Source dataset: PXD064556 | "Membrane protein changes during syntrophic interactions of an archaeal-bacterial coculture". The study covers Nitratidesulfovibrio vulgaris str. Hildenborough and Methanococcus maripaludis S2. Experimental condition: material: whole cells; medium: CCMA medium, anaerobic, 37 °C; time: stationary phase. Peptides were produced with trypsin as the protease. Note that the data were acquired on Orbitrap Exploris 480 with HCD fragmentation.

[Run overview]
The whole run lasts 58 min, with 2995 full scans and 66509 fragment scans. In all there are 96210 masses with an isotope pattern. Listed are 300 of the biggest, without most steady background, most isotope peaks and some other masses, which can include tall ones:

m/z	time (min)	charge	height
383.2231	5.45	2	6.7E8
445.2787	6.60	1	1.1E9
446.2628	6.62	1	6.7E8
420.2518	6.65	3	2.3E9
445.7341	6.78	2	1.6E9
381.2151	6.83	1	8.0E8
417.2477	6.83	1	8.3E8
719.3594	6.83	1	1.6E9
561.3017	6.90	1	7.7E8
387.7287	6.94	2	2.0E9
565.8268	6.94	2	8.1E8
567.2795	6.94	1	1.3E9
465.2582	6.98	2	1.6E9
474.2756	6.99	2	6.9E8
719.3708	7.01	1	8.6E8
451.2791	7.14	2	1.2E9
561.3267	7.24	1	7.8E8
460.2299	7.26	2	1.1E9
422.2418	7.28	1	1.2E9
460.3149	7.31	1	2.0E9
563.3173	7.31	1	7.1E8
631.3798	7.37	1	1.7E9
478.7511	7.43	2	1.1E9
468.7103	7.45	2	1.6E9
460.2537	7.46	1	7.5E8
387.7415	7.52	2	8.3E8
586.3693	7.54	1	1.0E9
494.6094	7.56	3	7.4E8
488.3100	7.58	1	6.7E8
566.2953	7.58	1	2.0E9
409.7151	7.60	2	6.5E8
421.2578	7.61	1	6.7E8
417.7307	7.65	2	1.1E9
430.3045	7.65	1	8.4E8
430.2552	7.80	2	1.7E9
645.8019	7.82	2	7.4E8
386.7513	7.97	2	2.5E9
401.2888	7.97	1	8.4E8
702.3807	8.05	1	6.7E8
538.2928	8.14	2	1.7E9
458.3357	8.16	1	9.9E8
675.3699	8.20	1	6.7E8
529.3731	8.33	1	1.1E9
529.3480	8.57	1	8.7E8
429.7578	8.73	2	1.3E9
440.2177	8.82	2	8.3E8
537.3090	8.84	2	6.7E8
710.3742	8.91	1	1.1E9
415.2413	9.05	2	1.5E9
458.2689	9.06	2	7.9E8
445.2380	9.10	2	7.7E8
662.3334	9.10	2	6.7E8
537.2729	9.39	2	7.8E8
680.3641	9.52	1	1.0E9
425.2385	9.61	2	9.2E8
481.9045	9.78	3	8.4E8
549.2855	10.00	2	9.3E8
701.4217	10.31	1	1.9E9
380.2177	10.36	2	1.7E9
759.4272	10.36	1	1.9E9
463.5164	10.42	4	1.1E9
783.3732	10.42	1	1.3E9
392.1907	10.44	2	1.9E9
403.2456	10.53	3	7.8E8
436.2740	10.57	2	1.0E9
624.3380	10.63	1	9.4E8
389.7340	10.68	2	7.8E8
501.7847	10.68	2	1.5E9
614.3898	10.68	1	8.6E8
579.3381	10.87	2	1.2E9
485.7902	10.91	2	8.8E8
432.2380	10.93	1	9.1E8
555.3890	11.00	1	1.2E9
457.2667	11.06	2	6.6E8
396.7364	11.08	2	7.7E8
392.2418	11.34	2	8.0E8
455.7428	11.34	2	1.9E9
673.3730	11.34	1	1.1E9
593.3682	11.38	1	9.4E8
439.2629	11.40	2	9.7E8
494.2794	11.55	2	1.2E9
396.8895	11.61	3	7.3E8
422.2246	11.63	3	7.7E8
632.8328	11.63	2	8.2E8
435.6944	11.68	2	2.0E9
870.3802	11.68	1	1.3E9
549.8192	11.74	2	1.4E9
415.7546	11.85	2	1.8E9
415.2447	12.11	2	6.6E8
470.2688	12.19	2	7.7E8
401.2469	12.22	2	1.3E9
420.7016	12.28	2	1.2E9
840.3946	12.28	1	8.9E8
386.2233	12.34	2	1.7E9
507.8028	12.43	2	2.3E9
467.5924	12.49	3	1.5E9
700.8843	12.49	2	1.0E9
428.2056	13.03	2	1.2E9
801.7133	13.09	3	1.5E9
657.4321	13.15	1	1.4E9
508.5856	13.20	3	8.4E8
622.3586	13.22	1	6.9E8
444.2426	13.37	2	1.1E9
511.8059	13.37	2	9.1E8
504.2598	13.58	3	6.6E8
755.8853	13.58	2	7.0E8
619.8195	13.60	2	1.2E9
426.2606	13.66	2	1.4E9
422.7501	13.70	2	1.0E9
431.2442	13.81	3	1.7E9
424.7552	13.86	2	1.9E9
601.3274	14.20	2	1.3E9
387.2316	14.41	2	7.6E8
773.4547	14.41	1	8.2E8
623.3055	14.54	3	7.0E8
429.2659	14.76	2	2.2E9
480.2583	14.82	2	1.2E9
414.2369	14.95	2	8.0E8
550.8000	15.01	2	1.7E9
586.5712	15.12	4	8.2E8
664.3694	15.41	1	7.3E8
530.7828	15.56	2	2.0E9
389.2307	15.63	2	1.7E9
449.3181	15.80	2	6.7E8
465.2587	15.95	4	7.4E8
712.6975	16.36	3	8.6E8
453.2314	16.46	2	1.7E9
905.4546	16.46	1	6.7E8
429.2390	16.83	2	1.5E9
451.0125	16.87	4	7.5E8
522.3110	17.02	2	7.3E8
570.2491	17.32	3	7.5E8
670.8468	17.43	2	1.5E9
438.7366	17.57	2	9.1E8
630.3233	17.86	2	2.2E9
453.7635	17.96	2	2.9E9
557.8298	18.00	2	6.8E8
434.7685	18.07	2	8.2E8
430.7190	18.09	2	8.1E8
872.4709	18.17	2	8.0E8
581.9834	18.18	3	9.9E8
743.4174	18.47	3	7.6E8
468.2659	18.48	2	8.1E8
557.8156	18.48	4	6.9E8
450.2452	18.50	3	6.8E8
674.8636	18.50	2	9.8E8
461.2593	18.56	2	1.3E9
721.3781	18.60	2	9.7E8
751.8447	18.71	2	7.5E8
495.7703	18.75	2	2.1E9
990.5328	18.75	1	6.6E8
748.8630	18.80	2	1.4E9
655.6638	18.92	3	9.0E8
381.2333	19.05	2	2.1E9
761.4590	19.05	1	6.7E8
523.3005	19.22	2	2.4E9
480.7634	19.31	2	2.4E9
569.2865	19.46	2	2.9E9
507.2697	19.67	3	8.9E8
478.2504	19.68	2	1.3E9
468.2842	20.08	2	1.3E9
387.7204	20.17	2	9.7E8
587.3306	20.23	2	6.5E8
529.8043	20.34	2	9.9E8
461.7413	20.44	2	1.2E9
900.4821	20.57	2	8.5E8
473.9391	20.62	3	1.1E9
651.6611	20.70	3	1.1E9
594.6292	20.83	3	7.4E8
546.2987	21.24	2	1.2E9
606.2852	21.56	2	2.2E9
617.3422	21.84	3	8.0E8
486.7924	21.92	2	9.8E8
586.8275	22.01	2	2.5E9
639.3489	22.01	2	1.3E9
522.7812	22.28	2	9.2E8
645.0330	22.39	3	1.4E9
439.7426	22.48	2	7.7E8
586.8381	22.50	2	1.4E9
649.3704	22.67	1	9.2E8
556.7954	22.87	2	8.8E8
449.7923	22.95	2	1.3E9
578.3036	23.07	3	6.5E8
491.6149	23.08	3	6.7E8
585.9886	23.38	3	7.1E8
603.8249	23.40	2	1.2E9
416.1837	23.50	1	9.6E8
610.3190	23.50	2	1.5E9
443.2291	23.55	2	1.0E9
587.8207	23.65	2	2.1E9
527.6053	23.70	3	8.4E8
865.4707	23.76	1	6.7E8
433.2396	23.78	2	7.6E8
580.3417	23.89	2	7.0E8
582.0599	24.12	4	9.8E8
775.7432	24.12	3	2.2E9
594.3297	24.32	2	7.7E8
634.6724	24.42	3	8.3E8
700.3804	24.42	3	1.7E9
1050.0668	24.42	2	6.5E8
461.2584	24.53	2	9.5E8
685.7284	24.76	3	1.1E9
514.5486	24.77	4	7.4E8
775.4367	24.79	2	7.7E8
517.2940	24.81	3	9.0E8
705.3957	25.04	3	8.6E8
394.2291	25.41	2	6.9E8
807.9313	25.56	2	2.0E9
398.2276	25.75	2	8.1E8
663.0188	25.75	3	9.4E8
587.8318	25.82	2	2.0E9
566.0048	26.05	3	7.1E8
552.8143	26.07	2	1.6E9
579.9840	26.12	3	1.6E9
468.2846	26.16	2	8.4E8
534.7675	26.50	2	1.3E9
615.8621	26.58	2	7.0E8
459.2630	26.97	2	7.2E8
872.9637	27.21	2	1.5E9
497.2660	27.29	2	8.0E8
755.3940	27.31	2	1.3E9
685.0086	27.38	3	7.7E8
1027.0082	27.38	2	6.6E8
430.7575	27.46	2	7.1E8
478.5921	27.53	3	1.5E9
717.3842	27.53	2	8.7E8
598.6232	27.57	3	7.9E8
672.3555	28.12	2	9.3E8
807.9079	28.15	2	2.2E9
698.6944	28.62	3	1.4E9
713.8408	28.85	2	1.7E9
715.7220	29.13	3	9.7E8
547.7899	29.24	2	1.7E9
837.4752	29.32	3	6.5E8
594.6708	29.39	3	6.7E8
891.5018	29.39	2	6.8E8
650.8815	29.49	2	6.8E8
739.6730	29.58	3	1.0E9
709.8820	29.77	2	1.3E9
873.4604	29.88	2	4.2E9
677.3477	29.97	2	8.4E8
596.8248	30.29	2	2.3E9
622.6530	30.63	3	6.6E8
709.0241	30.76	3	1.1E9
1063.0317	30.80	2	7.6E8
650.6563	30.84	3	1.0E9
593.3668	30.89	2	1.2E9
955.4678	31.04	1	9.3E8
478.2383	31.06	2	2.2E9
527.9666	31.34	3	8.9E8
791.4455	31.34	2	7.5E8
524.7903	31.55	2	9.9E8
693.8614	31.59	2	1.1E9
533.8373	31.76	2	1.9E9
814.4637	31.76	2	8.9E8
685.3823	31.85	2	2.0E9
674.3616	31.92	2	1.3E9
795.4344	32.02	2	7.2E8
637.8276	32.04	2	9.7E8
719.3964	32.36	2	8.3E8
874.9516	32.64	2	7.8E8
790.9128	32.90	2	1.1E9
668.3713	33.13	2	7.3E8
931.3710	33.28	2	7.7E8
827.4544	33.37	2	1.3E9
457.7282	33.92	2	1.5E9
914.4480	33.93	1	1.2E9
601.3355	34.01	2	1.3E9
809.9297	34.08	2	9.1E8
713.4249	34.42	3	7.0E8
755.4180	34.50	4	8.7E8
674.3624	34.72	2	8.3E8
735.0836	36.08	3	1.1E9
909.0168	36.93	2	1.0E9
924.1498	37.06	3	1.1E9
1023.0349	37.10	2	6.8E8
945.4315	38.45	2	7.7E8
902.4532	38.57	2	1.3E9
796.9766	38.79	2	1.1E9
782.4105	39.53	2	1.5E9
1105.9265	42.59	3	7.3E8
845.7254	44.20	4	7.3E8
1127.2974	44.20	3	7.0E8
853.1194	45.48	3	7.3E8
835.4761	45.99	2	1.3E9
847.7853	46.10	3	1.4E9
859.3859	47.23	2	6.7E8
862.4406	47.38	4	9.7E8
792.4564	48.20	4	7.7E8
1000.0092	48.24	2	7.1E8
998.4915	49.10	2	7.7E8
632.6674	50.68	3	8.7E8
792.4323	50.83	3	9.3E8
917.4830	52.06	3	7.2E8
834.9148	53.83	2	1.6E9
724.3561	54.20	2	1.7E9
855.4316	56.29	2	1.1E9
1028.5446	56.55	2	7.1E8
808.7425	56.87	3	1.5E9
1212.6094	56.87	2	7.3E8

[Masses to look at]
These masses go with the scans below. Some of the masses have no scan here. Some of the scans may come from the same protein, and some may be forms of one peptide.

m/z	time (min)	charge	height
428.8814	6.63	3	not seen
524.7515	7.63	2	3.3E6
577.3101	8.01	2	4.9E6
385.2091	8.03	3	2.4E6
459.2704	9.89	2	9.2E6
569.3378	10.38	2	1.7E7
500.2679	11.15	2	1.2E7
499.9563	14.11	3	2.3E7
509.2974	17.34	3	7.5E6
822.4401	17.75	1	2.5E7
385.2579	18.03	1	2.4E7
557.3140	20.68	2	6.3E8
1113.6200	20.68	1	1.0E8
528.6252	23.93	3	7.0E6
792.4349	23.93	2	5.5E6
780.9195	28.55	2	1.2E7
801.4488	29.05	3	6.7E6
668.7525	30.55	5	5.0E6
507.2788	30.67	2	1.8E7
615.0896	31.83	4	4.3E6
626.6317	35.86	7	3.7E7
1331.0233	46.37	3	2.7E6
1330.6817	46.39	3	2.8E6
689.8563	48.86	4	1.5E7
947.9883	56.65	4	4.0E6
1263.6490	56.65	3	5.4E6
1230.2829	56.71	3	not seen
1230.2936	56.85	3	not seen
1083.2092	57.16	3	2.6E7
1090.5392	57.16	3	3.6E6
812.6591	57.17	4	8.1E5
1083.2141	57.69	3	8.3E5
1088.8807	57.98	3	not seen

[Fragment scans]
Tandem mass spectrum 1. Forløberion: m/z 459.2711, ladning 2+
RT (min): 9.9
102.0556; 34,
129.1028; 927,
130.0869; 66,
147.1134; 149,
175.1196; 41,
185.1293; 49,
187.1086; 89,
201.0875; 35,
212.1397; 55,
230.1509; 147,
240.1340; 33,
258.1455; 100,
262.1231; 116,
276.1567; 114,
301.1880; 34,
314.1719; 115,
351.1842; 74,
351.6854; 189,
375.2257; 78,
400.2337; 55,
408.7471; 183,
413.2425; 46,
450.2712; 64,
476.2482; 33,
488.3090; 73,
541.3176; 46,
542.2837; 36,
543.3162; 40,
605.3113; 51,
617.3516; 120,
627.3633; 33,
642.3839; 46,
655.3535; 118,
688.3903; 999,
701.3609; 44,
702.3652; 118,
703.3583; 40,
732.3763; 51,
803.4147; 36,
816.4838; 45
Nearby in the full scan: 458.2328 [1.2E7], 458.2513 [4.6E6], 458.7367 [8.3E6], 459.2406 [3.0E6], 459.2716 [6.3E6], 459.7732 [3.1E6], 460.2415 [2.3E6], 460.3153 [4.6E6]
Match: TKAELVEK (confidence 0.99)
Explained peaks: {"688.39": "y6", "129.10": "y1-H2O", "408.75": "y7++", "147.11": "y1", "230.15": "b2", "617.35": "y5", "314.17": "internal-AEL", "276.16": "y2", "258.15": "y2-H2O", "375.23": "y3", "488.31": "y4", "130.09": "y1-NH3", "400.23": "y7-NH3++", "212.14": "b2-H2O", "642.38": "b6", "413.24": "internal-AELV", "816.48": "y7", "543.32": "b5", "201.09": "internal-AE", "102.06": "imm E", "301.19": "b3"}

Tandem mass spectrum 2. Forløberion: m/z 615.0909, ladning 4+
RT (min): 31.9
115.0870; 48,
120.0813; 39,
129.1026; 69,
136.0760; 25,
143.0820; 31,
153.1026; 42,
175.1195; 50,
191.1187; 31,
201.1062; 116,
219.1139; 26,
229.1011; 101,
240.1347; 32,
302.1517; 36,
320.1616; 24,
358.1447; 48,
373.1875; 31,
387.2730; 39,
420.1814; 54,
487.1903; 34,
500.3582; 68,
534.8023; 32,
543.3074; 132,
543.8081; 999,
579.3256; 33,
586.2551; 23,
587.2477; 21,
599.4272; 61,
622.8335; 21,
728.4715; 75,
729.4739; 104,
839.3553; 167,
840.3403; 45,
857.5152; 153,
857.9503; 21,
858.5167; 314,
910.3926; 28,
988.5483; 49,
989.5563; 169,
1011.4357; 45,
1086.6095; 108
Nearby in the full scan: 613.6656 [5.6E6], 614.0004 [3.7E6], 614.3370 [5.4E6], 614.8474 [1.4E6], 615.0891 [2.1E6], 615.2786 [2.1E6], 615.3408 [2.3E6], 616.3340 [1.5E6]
Match: KQEELLREFALLDEEKPLEK (confidence 0.60)
Explained peaks: {"129.10": "y1-H2O", "120.08": "imm F", "240.13": "b2-NH3", "622.83": "b10++", "857.95": "b14++"}

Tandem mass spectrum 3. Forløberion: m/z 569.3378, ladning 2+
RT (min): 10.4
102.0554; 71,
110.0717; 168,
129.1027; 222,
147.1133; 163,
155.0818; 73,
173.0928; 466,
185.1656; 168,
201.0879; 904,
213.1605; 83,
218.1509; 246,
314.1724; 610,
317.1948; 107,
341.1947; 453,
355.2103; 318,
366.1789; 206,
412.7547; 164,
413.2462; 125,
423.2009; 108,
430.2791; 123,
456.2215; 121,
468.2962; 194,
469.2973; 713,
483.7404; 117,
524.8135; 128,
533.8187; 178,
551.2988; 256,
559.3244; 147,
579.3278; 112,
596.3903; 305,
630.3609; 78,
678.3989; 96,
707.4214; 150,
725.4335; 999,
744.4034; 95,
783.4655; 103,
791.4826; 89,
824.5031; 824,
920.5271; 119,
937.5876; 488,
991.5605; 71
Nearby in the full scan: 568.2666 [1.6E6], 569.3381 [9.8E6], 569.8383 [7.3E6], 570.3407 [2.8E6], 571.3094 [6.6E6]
Match: AELVEKIHAK (confidence 0.99)
Explained peaks: {"725.43": "y6", "201.09": "b2", "824.50": "y7", "469.30": "y8++", "314.17": "b3", "937.59": "y8", "173.09": "a2", "355.21": "y3", "596.39": "y5", "218.15": "y2", "129.10": "y1-H2O", "468.30": "y4", "533.82": "y9++", "110.07": "imm H", "185.17": "internal-LV-CO", "412.75": "y7++", "147.11": "y1", "707.42": "y6-H2O", "524.81": "y9-H2O++", "920.53": "b8", "783.47": "b7", "213.16": "internal-LV", "991.56": "b9", "102.06": "imm E"}

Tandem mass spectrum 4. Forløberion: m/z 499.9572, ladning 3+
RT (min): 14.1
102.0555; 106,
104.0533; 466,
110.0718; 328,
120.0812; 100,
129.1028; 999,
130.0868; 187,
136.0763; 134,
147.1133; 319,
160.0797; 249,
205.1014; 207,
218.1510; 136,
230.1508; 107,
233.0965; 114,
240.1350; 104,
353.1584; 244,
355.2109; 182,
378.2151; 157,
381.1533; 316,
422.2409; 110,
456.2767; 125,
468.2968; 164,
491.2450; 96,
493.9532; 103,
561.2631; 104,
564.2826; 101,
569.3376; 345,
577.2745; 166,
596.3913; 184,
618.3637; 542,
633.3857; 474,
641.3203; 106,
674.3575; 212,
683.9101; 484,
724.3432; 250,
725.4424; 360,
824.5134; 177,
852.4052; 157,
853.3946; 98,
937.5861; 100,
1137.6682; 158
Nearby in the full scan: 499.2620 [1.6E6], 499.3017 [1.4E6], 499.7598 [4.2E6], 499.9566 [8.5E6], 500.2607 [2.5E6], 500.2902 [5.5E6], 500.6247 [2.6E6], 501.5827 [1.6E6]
Relative to scan 3, this peptide measures about 360.19 Da heavier. Recurring here: that scan's y1, y2, y3, y4, y5 and y8. Shifted by that mass: scan 3's b3 to 674.36 (b6 here).
Match: MTKAELVEKIHAK (confidence 0.99)
Explained peaks: {"129.10": "y1-H2O", "683.91": "y12++", "633.39": "y11++", "104.05": "imm M", "569.34": "y10++", "110.07": "imm H", "147.11": "y1", "674.36": "b6", "205.10": "a2", "130.09": "y1-NH3", "596.39": "y5", "355.21": "y3", "468.30": "y4", "1137.67": "y10", "378.22": "b7-H2O++", "218.15": "y2", "456.28": "y12+++", "233.10": "b2", "230.15": "internal-TK", "102.06": "imm E", "493.95": "precursor-H2O+++", "937.59": "y8"}

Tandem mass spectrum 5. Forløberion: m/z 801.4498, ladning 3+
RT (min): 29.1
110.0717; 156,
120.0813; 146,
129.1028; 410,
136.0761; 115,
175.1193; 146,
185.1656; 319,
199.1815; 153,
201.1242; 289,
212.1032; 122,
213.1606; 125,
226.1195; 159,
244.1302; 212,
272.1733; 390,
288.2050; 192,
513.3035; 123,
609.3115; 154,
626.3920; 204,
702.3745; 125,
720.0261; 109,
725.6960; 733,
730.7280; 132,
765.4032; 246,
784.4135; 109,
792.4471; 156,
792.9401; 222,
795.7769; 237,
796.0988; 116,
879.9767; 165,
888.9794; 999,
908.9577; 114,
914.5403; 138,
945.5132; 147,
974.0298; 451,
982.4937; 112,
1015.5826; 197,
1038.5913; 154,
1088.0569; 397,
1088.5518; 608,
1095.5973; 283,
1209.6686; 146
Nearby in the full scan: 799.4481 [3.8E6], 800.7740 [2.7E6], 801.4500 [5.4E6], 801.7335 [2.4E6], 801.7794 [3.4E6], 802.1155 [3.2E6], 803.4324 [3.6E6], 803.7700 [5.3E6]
Match: LVDKGLPYLGHGHTGDLLVEIR (confidence 0.90)
Explained peaks: {"888.98": "y16++", "974.03": "y18++", "185.17": "a2", "1095.60": "y20++", "795.78": "precursor-NH3+++", "244.13": "internal-DK", "626.39": "b6", "1015.58": "y9", "288.21": "y2", "879.98": "y16-H2O++", "110.07": "imm H", "1038.59": "b10-H2O", "945.51": "y17++", "1209.67": "y11", "175.12": "y1", "914.54": "y8", "730.73": "y20+++", "213.16": "b2", "702.37": "y13++", "513.30": "b5", "136.08": "imm Y"}

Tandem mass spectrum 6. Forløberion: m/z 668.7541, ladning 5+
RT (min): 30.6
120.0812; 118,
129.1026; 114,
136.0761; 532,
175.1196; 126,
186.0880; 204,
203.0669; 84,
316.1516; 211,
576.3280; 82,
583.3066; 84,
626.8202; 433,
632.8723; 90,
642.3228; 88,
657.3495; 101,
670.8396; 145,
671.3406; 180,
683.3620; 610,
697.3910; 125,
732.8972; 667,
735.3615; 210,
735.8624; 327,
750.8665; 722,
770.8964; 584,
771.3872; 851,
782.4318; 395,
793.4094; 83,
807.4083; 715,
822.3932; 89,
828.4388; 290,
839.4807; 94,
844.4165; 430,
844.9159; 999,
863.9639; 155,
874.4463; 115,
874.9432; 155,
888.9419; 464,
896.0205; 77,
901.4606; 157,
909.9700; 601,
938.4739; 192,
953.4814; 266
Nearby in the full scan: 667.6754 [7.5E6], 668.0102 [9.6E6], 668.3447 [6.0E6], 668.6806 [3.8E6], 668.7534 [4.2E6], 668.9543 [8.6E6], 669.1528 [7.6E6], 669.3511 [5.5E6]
Match: LRGEGEPGIHGGPAGDLYVVISVEDDKTFRR (confidence 0.90)
Explained peaks: {"750.87": "b16++", "807.41": "b17++", "732.90": "y12++", "683.36": "y11++", "136.08": "imm Y", "888.94": "b18++", "626.82": "y10++", "782.43": "y13++", "316.15": "internal-SVE", "938.47": "b19++", "863.96": "y14++", "175.12": "y1", "120.08": "imm F", "642.32": "b6", "583.31": "y9++"}

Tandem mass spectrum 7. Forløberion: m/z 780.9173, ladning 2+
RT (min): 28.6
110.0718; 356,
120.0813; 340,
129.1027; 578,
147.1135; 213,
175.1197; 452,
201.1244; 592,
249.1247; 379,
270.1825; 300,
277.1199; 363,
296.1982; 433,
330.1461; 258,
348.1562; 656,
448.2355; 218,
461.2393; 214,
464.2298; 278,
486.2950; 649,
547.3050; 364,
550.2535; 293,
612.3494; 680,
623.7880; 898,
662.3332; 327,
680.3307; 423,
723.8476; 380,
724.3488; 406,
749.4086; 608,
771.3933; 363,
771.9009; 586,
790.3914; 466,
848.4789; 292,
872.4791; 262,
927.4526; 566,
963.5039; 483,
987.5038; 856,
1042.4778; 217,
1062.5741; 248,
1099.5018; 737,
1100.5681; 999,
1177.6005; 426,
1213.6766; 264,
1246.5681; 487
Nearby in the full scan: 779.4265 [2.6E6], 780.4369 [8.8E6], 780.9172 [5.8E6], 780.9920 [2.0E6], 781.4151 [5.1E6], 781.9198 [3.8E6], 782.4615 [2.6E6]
Match: EFALLDEEKPLEK (confidence 0.99)
Explained peaks: {"987.50": "y8", "348.16": "b3", "486.30": "y4", "771.90": "precursor-H2O++", "129.10": "y1-H2O", "249.12": "a2", "277.12": "b2", "120.08": "imm F", "1213.68": "y10", "872.48": "y7", "330.15": "b3-H2O", "461.24": "b4", "147.11": "y1"}
Likely interfering peptide: VGLLDVDVHGPSVPR [z=2] - y1 175.12, b3 270.18, y6 612.35, y7 749.41, y8 848.48, y9 963.50, y10 1062.57, y11 1177.60

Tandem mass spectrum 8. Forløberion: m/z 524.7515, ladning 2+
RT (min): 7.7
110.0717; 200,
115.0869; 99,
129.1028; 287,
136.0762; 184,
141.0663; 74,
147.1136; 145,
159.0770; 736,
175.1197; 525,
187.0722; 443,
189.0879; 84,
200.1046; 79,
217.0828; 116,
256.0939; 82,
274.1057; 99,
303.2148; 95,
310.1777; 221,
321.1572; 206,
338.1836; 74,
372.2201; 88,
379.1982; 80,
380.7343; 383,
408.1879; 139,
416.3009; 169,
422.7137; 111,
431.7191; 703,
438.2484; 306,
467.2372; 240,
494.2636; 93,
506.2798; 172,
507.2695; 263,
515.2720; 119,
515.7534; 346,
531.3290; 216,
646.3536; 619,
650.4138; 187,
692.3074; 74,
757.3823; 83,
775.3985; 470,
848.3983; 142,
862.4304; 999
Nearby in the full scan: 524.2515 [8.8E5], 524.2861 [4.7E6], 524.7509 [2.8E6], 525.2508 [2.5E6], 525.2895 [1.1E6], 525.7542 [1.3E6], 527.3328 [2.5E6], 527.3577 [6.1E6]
Match: DASEDDIKR (confidence 0.99)
Explained peaks: {"862.43": "y7", "159.08": "a2", "431.72": "y7++", "646.35": "y5", "175.12": "y1", "775.40": "y6", "187.07": "b2", "467.24": "y8++", "531.33": "y4", "416.30": "y3", "217.08": "internal-SE", "422.71": "y7-H2O++", "274.11": "b3", "303.21": "y2", "189.09": "internal-SE-CO", "757.38": "y6-H2O", "256.09": "b3-H2O", "379.20": "y6-H2O++"}

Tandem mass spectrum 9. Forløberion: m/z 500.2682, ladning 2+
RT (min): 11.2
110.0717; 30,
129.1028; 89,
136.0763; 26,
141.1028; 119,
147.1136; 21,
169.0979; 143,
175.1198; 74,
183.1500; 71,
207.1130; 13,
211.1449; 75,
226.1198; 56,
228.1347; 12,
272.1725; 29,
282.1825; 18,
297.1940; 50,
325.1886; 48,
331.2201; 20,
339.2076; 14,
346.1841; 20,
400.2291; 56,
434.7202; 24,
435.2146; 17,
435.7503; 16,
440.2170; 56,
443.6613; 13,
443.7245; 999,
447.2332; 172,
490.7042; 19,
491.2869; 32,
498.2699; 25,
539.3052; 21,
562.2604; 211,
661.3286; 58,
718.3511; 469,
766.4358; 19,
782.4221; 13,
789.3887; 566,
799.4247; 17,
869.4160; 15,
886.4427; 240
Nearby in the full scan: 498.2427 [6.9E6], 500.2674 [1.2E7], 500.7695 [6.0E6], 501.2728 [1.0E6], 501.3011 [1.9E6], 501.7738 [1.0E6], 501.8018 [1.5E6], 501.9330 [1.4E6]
Match: IPAGVDTGNR (confidence 0.99)
Explained peaks: {"443.72": "y9++", "789.39": "y8", "718.35": "y7", "886.44": "y9", "562.26": "y5", "447.23": "y4", "169.10": "internal-PA", "141.10": "internal-PA-CO", "211.14": "b2", "175.12": "y1", "183.15": "a2", "661.33": "y6", "440.22": "internal-PAGVD", "226.12": "internal-PAG", "325.19": "internal-PAGV", "434.72": "y9-H2O++", "346.18": "y3", "282.18": "b3", "435.21": "y9-NH3++", "869.42": "y9-NH3", "339.21": "b4", "228.13": "internal-AGV"}

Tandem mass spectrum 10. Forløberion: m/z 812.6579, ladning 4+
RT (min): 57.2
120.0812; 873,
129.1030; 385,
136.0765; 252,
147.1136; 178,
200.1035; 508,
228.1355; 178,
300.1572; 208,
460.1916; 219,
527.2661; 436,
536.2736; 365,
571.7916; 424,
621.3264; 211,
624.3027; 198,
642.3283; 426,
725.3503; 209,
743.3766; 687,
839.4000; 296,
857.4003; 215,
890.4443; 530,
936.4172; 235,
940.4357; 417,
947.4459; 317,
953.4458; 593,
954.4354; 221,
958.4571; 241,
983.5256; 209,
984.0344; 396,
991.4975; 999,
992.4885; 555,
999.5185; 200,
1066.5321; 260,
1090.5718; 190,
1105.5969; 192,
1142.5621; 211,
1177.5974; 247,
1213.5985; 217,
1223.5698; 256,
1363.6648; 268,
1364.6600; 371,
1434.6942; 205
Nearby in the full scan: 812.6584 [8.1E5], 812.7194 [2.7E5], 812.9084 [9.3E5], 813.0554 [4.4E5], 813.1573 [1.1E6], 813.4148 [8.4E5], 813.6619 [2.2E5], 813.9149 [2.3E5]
Match: AQAESALDATIAVLADAMAAGESVTFTGFGSFK (confidence 0.90)
Explained peaks: {"991.50": "y9", "120.08": "imm F", "743.38": "y7", "890.44": "y8", "200.10": "b2", "642.33": "y6", "940.44": "b10-H2O", "129.10": "y1-H2O", "1364.66": "y13 isotope", "947.45": "y19++", "839.40": "b9-H2O", "1363.66": "y13", "1177.60": "y11", "958.46": "b10", "857.40": "b9", "1142.56": "b12", "300.16": "internal-ALD", "1434.69": "y14", "1090.57": "y10", "147.11": "y1"}

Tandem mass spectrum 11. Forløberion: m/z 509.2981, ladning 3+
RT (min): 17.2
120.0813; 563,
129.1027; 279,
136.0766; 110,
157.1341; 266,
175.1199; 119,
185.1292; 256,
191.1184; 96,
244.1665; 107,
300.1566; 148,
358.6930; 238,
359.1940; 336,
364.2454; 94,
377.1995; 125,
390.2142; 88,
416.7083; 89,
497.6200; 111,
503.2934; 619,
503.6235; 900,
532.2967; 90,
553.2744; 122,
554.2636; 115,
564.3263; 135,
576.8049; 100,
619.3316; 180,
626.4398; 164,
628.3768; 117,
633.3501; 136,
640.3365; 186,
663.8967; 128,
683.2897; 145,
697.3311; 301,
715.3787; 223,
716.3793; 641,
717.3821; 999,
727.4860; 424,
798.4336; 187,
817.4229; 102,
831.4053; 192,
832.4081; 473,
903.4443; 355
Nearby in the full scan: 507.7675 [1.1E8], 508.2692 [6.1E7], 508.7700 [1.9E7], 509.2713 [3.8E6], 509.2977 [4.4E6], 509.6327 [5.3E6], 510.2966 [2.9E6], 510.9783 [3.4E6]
Match: QAAKGDEVTLRLPK (confidence 0.90)
Explained peaks: {"503.62": "precursor-NH3+++", "503.29": "precursor-H2O+++", "727.49": "y6", "129.10": "y1-H2O", "626.44": "y5", "633.35": "b12-NH3++", "564.33": "y10++", "663.90": "y12++", "553.27": "b6-H2O", "628.38": "y11++", "554.26": "b6-NH3", "244.17": "y2", "576.80": "b11-NH3++", "191.12": "b4-H2O++", "364.25": "y6++"}

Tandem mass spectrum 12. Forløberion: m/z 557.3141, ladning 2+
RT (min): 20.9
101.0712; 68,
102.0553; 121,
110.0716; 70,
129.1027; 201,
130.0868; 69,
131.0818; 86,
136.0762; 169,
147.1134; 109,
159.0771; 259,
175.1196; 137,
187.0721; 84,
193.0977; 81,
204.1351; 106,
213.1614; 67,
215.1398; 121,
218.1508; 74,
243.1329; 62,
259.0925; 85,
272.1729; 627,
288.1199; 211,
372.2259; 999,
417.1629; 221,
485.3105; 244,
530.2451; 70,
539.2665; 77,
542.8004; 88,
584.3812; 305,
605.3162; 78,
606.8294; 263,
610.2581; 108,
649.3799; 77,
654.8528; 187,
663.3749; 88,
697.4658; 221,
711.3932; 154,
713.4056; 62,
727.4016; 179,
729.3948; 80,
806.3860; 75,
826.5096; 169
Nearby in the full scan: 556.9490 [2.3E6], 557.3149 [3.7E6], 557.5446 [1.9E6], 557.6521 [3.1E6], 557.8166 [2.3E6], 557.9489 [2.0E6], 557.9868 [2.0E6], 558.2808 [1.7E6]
Match: TGEEIVIPAGK (confidence 0.99)
Explained peaks: {"372.23": "y4", "584.38": "y6", "159.08": "b2", "485.31": "y5", "697.47": "y7", "417.16": "b4", "288.12": "b3", "129.10": "y1-H2O", "826.51": "y8", "102.06": "imm E", "215.14": "internal-EI-CO", "147.11": "y1", "204.14": "y2", "131.08": "a2", "259.09": "internal-EE", "187.07": "internal-GE", "530.25": "b5", "130.09": "y1-NH3", "213.16": "internal-IV", "243.13": "internal-EI"}

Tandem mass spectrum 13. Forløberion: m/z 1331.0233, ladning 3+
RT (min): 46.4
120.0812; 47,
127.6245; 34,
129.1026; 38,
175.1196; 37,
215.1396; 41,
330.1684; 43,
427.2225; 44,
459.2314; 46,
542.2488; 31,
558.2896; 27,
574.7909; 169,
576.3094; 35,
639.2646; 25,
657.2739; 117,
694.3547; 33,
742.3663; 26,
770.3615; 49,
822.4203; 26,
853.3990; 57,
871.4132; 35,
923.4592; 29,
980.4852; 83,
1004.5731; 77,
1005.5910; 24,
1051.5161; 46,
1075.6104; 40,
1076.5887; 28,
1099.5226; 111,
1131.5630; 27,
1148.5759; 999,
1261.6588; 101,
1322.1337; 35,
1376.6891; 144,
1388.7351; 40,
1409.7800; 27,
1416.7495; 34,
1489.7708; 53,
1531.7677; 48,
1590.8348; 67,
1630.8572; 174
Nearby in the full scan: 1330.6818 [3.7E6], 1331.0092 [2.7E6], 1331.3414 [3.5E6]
Match: EISFVQASLGDRIDVPTLDDDITLDIPAGTQSGEVFR as its M+1 isotope (confidence 0.90)
Explained peaks: {"1148.58": "y11", "1630.86": "b15", "574.79": "y11++", "1376.69": "y13", "657.27": "internal-PTLDDD", "1261.66": "y12", "980.49": "y9", "1590.83": "y15", "1489.77": "y14", "1531.77": "b14", "120.08": "imm F", "459.23": "b4-H2O", "1051.52": "y10", "427.22": "internal-PTLD", "330.17": "b3", "215.14": "a2", "175.12": "y1", "576.31": "b5", "1416.75": "b13", "694.35": "y6", "542.25": "internal-PTLDD", "923.46": "y8", "1131.56": "y11-NH3", "558.29": "b5-H2O", "822.42": "y7"}

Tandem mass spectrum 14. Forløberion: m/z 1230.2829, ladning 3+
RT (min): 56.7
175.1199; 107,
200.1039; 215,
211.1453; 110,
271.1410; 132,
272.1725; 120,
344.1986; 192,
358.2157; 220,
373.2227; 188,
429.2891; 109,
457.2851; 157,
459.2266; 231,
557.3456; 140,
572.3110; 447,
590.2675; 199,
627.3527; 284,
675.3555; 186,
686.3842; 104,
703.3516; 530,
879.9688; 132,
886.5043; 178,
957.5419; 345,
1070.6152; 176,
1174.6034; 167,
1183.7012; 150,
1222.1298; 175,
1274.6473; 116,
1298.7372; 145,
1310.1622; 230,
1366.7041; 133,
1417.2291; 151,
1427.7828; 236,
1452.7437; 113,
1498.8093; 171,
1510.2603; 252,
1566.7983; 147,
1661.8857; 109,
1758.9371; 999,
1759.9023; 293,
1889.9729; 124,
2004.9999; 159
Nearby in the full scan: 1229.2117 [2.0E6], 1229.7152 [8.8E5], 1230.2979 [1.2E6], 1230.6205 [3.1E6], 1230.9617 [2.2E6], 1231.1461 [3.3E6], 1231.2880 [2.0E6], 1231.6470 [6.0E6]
Match: AQAESALDATIAVLADAMAAGESVTFTGFGSFKVADR (confidence 0.60)
Explained peaks: {"200.10": "b2", "271.14": "b3", "175.12": "y1"}
Likely interfering peptide: LPFVDMPYAEDLIASLEALTPR [z=2] - b2 211.15, y2 272.17, b5 572.31, y6 686.38, b6 703.35, y8 886.50, y9 957.54, y10 1070.62, y11 1183.70, y12 1298.74, y13 1427.78, y14 1498.81, y16 1758.94, y17 1889.97, y18 2005.00

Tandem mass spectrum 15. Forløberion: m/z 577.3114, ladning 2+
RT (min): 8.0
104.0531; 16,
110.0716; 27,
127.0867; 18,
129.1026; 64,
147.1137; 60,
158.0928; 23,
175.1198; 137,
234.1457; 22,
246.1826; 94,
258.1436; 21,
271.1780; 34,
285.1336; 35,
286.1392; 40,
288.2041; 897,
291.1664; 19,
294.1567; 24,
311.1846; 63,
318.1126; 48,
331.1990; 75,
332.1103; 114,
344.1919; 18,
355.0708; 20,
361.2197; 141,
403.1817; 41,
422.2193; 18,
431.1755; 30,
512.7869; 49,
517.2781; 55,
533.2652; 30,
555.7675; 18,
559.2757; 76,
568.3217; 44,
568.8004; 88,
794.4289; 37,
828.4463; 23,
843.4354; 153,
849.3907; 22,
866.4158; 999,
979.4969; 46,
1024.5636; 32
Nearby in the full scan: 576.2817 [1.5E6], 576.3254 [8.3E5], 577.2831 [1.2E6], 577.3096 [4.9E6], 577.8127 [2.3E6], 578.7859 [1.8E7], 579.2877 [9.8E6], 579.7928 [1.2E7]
Match: GPRPQAGSDLR (confidence 0.90)
Explained peaks: {"866.42": "b9", "288.20": "y2", "843.44": "y8", "175.12": "y1", "568.80": "precursor-NH3++", "311.18": "b3", "979.50": "b10", "271.18": "y2-NH3", "294.16": "b3-NH3", "158.09": "y1-NH3", "849.39": "b9-NH3", "127.09": "a2", "422.22": "y8++"}

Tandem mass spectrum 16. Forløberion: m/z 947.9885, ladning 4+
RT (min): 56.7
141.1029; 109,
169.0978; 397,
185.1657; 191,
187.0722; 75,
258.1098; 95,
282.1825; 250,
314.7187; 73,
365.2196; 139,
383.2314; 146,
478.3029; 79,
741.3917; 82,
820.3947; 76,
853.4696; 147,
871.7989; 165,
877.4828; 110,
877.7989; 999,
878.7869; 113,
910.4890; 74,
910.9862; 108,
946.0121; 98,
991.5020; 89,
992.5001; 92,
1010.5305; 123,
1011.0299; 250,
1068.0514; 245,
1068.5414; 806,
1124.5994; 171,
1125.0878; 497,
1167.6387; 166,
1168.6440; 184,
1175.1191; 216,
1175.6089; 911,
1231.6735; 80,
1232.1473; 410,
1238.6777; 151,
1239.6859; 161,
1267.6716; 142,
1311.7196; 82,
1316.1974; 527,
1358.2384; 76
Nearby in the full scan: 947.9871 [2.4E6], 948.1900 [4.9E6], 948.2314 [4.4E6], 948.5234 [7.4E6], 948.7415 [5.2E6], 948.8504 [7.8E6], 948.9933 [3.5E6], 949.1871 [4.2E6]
Match: AGLATKAQAESALDATIAVLADAMAAGESVTFTGFGSFK (confidence 0.60)
Explained peaks: {"1068.05": "b23-H2O++", "1010.53": "b11-H2O", "992.50": "y9 isotope", "991.50": "y9", "741.39": "b16-H2O++"}

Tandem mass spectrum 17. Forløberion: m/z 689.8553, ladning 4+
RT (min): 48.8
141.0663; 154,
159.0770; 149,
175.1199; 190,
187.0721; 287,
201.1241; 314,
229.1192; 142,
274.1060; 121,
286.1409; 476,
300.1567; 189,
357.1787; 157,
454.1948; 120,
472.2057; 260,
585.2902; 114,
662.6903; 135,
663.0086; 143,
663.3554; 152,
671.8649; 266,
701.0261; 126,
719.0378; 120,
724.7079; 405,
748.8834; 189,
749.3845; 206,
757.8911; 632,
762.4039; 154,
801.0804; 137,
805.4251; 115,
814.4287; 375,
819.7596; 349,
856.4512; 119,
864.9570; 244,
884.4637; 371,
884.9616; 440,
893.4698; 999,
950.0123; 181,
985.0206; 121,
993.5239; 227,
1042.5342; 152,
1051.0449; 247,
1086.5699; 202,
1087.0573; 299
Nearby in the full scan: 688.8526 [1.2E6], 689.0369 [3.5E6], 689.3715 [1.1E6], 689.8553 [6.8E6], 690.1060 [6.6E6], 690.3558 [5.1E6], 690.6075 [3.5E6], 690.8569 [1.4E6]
Match: unassigned

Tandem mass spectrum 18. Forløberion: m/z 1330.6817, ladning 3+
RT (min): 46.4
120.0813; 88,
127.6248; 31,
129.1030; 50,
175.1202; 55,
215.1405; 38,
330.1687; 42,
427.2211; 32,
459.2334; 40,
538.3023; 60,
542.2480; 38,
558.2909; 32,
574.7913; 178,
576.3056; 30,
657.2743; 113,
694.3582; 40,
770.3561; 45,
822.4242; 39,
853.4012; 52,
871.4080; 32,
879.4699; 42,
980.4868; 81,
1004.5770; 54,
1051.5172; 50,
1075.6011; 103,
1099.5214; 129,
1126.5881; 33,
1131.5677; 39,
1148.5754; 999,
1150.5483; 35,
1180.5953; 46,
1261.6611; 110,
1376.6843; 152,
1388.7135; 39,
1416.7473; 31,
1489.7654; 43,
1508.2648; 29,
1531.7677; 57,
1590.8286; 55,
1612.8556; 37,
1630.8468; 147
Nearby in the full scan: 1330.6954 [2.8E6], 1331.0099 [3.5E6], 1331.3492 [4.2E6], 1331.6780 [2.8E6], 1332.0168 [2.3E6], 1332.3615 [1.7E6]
Match: EISFVQASLGDRIDVPTLDDDITLDIPAGTQSGEVFR (confidence 0.90)
Explained peaks: {"1148.58": "y11", "574.79": "y11++", "1376.68": "y13", "1630.85": "b15", "657.27": "internal-PTLDDD", "1261.66": "y12", "120.08": "imm F", "980.49": "y9", "1531.77": "b14", "1590.83": "y15", "175.12": "y1", "1051.52": "y10", "1180.60": "y22++", "1489.77": "y14", "330.17": "b3", "694.36": "y6", "459.23": "b4-H2O", "1131.57": "y11-NH3", "822.42": "y7", "215.14": "a2", "542.25": "internal-PTLDD", "1612.86": "b15-H2O", "558.29": "b5-H2O", "427.22": "internal-PTLD", "1416.75": "b13", "576.31": "b5", "1508.26": "y28++"}

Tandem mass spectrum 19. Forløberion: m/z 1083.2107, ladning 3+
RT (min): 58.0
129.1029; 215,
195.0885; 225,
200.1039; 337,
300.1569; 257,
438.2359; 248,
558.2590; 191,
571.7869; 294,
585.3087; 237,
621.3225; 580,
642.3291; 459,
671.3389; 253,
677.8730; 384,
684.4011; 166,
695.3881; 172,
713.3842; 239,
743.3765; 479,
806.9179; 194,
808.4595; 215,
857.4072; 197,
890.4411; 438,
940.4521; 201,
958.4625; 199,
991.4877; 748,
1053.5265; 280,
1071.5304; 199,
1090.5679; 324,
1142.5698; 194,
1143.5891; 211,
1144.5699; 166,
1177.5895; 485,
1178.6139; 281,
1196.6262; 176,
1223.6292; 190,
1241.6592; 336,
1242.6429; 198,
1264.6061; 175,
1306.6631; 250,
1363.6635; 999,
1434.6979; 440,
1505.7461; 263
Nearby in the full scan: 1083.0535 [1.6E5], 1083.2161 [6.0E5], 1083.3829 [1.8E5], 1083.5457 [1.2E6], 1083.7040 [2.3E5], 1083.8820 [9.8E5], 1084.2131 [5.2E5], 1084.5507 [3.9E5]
The same neutral mass as scan 10, in a different charge state. The peaks in common include scan 10's y6, y7, y8, y9, y10, y11, y13 and y14.
Match: AQAESALDATIAVLADAMAAGESVTFTGFGSFK (confidence 0.99)
Explained peaks: {"1363.66": "y13", "991.49": "y9", "1177.59": "y11", "743.38": "y7", "642.33": "y6", "1434.70": "y14", "890.44": "y8", "200.10": "b2", "1241.66": "b13", "1090.57": "y10", "1053.53": "y21++", "1505.75": "y15", "300.16": "internal-ALD", "671.34": "b7", "1306.66": "y12", "438.24": "y4", "585.31": "y5", "129.10": "y1-H2O", "940.45": "b10-H2O", "958.46": "b10", "1071.53": "b11", "857.41": "b9", "1142.57": "b12", "558.26": "b6", "1223.63": "b13-H2O"}

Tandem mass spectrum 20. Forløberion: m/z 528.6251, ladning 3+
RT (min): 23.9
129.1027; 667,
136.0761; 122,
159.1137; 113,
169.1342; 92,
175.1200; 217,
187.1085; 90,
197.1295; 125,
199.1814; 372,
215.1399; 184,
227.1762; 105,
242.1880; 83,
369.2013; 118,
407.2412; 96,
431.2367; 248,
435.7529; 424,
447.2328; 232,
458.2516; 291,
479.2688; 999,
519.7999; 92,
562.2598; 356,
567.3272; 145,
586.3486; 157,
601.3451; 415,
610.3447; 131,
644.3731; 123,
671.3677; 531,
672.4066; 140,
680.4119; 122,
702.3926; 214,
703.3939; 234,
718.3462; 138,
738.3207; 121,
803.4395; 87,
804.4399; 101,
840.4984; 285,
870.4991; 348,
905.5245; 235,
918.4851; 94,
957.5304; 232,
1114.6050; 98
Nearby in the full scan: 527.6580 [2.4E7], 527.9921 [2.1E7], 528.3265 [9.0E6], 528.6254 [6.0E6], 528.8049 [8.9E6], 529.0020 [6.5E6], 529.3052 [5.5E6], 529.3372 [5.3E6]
Against scan 9, the neutral mass is about 584.33 Da heavier. The peaks in common include scan 9's y1, y4, y5 and y7.
Match: ELSVRIPAGVDTGNR (confidence 0.90)
Explained peaks: {"671.37": "y13++", "562.26": "y5", "905.52": "b9-H2O", "447.23": "y4", "175.12": "y1", "215.14": "a2", "567.33": "b5-H2O", "718.35": "y7", "680.41": "b6-H2O"}
Likely interfering peptide: IIKLPVNTTAVNAAR [z=3] - b2 227.18, y4 431.24, y6 601.35, y7 702.39, y8 803.44

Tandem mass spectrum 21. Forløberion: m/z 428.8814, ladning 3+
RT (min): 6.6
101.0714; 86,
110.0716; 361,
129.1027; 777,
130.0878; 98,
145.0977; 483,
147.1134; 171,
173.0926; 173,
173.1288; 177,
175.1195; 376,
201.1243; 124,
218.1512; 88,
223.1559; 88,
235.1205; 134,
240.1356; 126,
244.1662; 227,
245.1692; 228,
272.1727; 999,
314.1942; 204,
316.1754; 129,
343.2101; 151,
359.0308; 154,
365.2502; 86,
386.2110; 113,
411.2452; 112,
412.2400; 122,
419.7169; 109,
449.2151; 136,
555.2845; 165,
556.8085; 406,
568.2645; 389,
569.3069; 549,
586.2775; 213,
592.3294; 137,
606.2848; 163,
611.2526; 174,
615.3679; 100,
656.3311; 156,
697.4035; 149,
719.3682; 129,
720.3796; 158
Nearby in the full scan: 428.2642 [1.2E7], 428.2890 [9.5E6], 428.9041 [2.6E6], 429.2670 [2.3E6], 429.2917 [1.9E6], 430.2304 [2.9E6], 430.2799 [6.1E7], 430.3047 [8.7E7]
Match: not identified

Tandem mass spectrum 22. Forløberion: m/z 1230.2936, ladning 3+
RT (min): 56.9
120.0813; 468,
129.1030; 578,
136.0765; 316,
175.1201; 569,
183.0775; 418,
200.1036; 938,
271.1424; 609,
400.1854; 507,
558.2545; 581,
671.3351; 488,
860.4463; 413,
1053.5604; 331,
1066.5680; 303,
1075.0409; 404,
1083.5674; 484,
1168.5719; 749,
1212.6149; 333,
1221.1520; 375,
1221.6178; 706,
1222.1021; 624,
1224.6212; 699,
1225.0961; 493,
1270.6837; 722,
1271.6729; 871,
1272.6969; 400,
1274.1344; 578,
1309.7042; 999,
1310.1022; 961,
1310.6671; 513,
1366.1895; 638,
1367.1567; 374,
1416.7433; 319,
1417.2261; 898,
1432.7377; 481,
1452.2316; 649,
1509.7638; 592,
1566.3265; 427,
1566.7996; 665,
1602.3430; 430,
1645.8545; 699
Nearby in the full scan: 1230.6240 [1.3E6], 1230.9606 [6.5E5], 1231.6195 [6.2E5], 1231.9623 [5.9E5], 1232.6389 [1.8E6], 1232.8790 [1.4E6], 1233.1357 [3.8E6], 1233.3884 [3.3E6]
Compared with scan 19, this peptide measures about 441.25 Da heavier. The peaks in common include that scan's b2, b6 and b7. Moved by the same mass, divided by the ion's charge: that scan's y6 to 1083.57 (y10 here), y9 to 1432.74 (y13 here), y21++ to 1274.13 (y25++ here).
Match: AQAESALDATIAVLADAMAAGESVTFTGFGSFKVADR (confidence 0.90)
Explained peaks: {"200.10": "b2", "1224.62": "y24++", "1452.23": "y29++", "1366.19": "y27++", "271.14": "b3", "1509.76": "y30++", "558.25": "b6", "1274.13": "y25++", "175.12": "y1", "400.19": "b4", "671.34": "b7", "1083.57": "y10", "1432.74": "y13", "120.08": "imm F", "1566.33": "y31++", "183.08": "b2-NH3", "1075.04": "y21++", "1416.74": "y28++"}

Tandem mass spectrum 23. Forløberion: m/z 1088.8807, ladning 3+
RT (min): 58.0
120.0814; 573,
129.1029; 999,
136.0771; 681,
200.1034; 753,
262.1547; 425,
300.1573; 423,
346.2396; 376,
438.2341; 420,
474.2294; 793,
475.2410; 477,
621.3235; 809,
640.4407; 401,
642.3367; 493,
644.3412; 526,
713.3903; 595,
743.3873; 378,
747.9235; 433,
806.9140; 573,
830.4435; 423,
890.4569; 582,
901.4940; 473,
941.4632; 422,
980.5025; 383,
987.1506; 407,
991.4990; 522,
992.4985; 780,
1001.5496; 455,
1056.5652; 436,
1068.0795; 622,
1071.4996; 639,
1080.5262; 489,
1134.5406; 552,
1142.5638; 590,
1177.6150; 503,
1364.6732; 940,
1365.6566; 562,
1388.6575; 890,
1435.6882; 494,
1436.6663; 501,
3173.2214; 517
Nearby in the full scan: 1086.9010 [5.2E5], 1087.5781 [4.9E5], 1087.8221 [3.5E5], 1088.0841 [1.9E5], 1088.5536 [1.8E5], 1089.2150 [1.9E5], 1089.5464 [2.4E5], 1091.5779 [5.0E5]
Match: AQAESALDATIAVLADAM(ox)AAGESVTFTGFGSFK as its M+1 isotope (confidence 0.60)
Explained peaks: {"129.10": "y1-H2O", "992.50": "y9 isotope", "200.10": "b2", "1142.56": "b12", "890.46": "y8", "120.08": "imm F", "991.50": "y9", "1177.62": "y11", "642.34": "y6", "438.23": "y4", "743.39": "y7"}

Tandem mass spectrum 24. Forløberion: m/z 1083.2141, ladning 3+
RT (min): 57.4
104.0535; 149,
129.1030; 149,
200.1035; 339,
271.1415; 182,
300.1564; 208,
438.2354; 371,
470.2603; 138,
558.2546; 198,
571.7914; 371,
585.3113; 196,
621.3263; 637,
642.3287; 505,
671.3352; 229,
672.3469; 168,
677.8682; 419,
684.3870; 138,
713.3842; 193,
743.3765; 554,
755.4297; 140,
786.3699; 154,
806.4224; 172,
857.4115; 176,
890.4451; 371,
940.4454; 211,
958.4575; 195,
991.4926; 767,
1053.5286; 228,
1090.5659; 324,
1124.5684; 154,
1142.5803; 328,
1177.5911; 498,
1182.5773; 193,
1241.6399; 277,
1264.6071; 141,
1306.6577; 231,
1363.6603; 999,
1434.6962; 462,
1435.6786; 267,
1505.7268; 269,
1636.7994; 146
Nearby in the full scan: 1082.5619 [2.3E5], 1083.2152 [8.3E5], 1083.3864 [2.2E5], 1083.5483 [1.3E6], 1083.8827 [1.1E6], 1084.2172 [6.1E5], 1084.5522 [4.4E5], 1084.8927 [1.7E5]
Same precursor as scan 19. Recurring here: scan 19's y9, y10, y11, y12, y13, y14, y15 and y21++.
Match: AQAESALDATIAVLADAMAAGESVTFTGFGSFK (confidence 0.90)
Explained peaks: {"1363.66": "y13", "991.49": "y9", "743.38": "y7", "642.33": "y6", "1177.59": "y11", "1434.70": "y14", "438.24": "y4", "890.45": "y8", "200.10": "b2", "1142.58": "b12", "1090.57": "y10", "1241.64": "b13", "1505.73": "y15", "1306.66": "y12", "671.34": "b7", "1053.53": "y21++", "940.45": "b10-H2O", "300.16": "internal-ALD", "558.25": "b6", "585.31": "y5", "958.46": "b10", "271.14": "b3", "857.41": "b9", "786.37": "b8", "1124.57": "b12-H2O", "129.10": "y1-H2O", "104.05": "imm M", "1636.80": "y16"}

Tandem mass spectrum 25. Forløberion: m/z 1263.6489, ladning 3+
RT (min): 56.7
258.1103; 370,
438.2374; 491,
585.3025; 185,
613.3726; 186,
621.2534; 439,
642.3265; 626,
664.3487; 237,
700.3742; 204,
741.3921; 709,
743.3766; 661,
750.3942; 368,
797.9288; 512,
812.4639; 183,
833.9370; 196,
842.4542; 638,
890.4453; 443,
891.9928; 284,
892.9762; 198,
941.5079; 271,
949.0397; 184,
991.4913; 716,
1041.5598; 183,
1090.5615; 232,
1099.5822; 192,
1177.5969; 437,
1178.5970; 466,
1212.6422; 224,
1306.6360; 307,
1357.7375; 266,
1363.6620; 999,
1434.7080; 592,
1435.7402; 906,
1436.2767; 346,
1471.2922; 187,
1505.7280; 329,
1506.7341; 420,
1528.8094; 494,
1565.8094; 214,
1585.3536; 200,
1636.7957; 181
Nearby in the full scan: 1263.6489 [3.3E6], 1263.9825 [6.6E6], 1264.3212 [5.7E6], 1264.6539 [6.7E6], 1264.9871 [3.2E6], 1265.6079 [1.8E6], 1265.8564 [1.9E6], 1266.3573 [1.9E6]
Compared with scan 24, this peptide measures about 541.30 Da heavier. The peaks in common include that scan's y9, y10, y11, y12, y13, y14, y15 and y16. Shifted by that mass: scan 24's b3 to 812.46 (b9 here), b6 to 1099.58 (b12 here).
Match: AGLATKAQAESALDATIAVLADAMAAGESVTFTGFGSFK (confidence 0.99)
Explained peaks: {"1363.66": "y13", "991.49": "y9", "741.39": "b16-H2O++", "743.38": "y7", "842.45": "b18++", "642.33": "y6", "1434.71": "y14", "797.93": "b17-H2O++", "438.24": "y4", "1178.60": "y11 isotope", "890.45": "y8", "1177.60": "y11", "1506.73": "y15 isotope", "258.11": "internal-ADA", "750.39": "b16++", "1505.73": "y15", "1306.64": "y12", "891.99": "b19++", "941.51": "b10", "664.35": "b14++", "1090.56": "y10", "1565.81": "b33-NH3++", "833.94": "b18-NH3++", "1099.58": "b12", "613.37": "b7", "585.30": "y5", "812.46": "b9", "1041.56": "b22++", "1636.80": "y16"}

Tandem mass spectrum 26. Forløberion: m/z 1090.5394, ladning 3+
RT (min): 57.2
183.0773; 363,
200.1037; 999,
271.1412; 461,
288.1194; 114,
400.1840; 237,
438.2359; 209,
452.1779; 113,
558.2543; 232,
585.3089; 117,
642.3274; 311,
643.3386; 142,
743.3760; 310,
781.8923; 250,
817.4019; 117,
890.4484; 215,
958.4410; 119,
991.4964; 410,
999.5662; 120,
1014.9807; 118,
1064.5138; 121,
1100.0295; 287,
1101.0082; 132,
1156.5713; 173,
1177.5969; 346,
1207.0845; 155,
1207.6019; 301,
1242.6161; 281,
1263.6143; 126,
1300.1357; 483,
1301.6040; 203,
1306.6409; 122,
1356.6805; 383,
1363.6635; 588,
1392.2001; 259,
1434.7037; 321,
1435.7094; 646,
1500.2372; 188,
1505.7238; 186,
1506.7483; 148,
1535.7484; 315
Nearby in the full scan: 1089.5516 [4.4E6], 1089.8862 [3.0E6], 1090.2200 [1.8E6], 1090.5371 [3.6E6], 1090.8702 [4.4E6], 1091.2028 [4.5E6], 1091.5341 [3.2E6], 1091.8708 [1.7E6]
Compared with scan 24, this peptide measures about 21.98 Da heavier. Shared peaks include scan 24's y7, y8, y9, y11, y12, y13, y14 and y15. Shifted by that mass, divided by the ion's charge: that scan's y21++ to 1064.51.
Match: AQAESALDATIAVLADAMAAGESVTFTGFGSFK with a sodium ion in place of a proton (+21.982 Da) (unlocalised) (confidence 0.90)
Explained peaks: {"200.10": "b2", "1435.71": "y29++", "1363.66": "y13", "1300.14": "y26++", "271.14": "b3", "991.50": "y9", "1356.68": "y27++", "183.08": "b2-NH3", "1177.60": "y11", "1434.70": "y14", "1535.75": "y31++", "642.33": "y6", "743.38": "y7", "1100.03": "y22++", "1242.62": "y25++", "1392.20": "y28++", "400.18": "b4", "558.25": "b6", "890.45": "y8", "438.24": "y4", "1500.24": "y30++", "1505.72": "y15", "1156.57": "y23++", "1207.08": "y24++", "1306.64": "y12", "1064.51": "y21++", "958.44": "b10", "1014.98": "y20++", "585.31": "y5", "288.12": "internal-AES"}

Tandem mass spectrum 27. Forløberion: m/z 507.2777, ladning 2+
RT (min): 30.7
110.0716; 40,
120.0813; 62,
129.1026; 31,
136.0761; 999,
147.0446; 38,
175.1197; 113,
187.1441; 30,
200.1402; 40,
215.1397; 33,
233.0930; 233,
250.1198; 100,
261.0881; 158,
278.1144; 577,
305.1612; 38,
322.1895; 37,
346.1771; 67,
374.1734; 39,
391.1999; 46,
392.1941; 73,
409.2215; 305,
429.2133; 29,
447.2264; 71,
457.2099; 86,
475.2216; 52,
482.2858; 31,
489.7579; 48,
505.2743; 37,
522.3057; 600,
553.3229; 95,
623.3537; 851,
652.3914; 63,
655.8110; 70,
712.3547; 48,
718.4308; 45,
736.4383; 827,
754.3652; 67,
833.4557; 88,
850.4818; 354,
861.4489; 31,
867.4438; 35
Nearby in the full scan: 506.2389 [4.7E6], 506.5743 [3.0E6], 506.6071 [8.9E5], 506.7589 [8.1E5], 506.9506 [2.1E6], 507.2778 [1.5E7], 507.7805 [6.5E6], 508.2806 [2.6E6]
Match: YNLTISFR (confidence 0.99)
Explained peaks: {"136.08": "imm Y", "623.35": "y5", "736.44": "y6", "522.31": "y4", "278.11": "b2", "850.48": "y7", "409.22": "y3", "261.09": "b2-NH3", "175.12": "y1", "250.12": "a2", "833.46": "y7-NH3", "392.19": "y3-NH3", "120.08": "imm F", "475.22": "b4-NH3", "391.20": "b3", "718.43": "y6-H2O", "374.17": "b3-NH3", "305.16": "y2-NH3", "505.27": "y4-NH3", "322.19": "y2", "215.14": "internal-LT", "187.14": "internal-LT-CO"}

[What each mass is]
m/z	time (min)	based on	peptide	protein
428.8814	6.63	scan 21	unknown	-
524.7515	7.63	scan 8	DASEDDIKR	dnaJ
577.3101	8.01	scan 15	GPRPQAGSDLR	dnaJ
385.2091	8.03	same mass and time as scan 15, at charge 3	GPRPQAGSDLR	dnaJ
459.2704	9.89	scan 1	TKAELVEK	hup-2
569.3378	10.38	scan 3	AELVEKIHAK	hup-2
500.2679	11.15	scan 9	IPAGVDTGNR	dnaJ
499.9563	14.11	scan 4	MTKAELVEKIHAK	hup-2
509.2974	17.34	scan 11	QAAKGDEVTLRLPK	dnaJ
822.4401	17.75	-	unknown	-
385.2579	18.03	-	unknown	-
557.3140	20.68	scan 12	TGEEIVIPAGK	hup-2
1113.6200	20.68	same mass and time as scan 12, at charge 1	TGEEIVIPAGK	hup-2
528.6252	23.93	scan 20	ELSVRIPAGVDTGNR	dnaJ
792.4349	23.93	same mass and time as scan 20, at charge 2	ELSVRIPAGVDTGNR	dnaJ
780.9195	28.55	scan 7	EFALLDEEKPLEK	dnaJ
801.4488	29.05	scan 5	LVDKGLPYLGHGHTGDLLVEIR	dnaJ
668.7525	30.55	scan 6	LRGEGEPGIHGGPAGDLYVVISVEDDKTFRR	dnaJ
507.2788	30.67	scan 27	YNLTISFR	dnaJ
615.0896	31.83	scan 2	KQEELLREFALLDEEKPLEK (uncertain)	dnaJ, if the peptide is right
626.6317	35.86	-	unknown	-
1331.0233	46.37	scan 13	EISFVQASLGDRIDVPTLDDDITLDIPAGTQSGEVFR as its M+1 isotope	dnaJ
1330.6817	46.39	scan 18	EISFVQASLGDRIDVPTLDDDITLDIPAGTQSGEVFR	dnaJ
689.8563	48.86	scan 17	unknown	-
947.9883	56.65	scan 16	AGLATKAQAESALDATIAVLADAMAAGESVTFTGFGSFK (uncertain)	hup-2, if the peptide is right
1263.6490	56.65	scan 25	AGLATKAQAESALDATIAVLADAMAAGESVTFTGFGSFK	hup-2
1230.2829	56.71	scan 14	AQAESALDATIAVLADAMAAGESVTFTGFGSFKVADR (uncertain)	hup-2, if the peptide is right
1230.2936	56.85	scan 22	AQAESALDATIAVLADAMAAGESVTFTGFGSFKVADR	hup-2
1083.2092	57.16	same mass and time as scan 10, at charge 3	AQAESALDATIAVLADAMAAGESVTFTGFGSFK	hup-2
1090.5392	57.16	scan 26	AQAESALDATIAVLADAMAAGESVTFTGFGSFK, carrying a sodium ion in place of a proton (+21.982 Da) at an undetermined site	hup-2
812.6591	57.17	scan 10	AQAESALDATIAVLADAMAAGESVTFTGFGSFK	hup-2
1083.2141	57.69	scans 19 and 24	AQAESALDATIAVLADAMAAGESVTFTGFGSFK	hup-2
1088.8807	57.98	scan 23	AQAESALDATIAVLADAM(ox)AAGESVTFTGFGSFK as its M+1 isotope (uncertain)	hup-2, if the peptide is right

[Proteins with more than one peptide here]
- Scans 1, 3, 4, 10, 12, 19, 22, 24, 25 and 26: 7 peptides of DNA-binding protein HU (hup-2, Q72E15, Nitratidesulfovibrio vulgaris). These scans cover residues 1-56 and 66-76 of its 91 residues. Scans 14, 16 and 23 may belong here too.
- Scans 5, 6, 7, 8, 9, 11, 13, 15, 18, 20 and 27: 10 peptides of Chaperone protein DnaJ (dnaJ, Q725M6, Nitratidesulfovibrio vulgaris). These scans cover residues 15-23, 114-146, 217-231, 234-264, 274-332 and 349-361 of its 376 residues. Scan 2 may belong here too.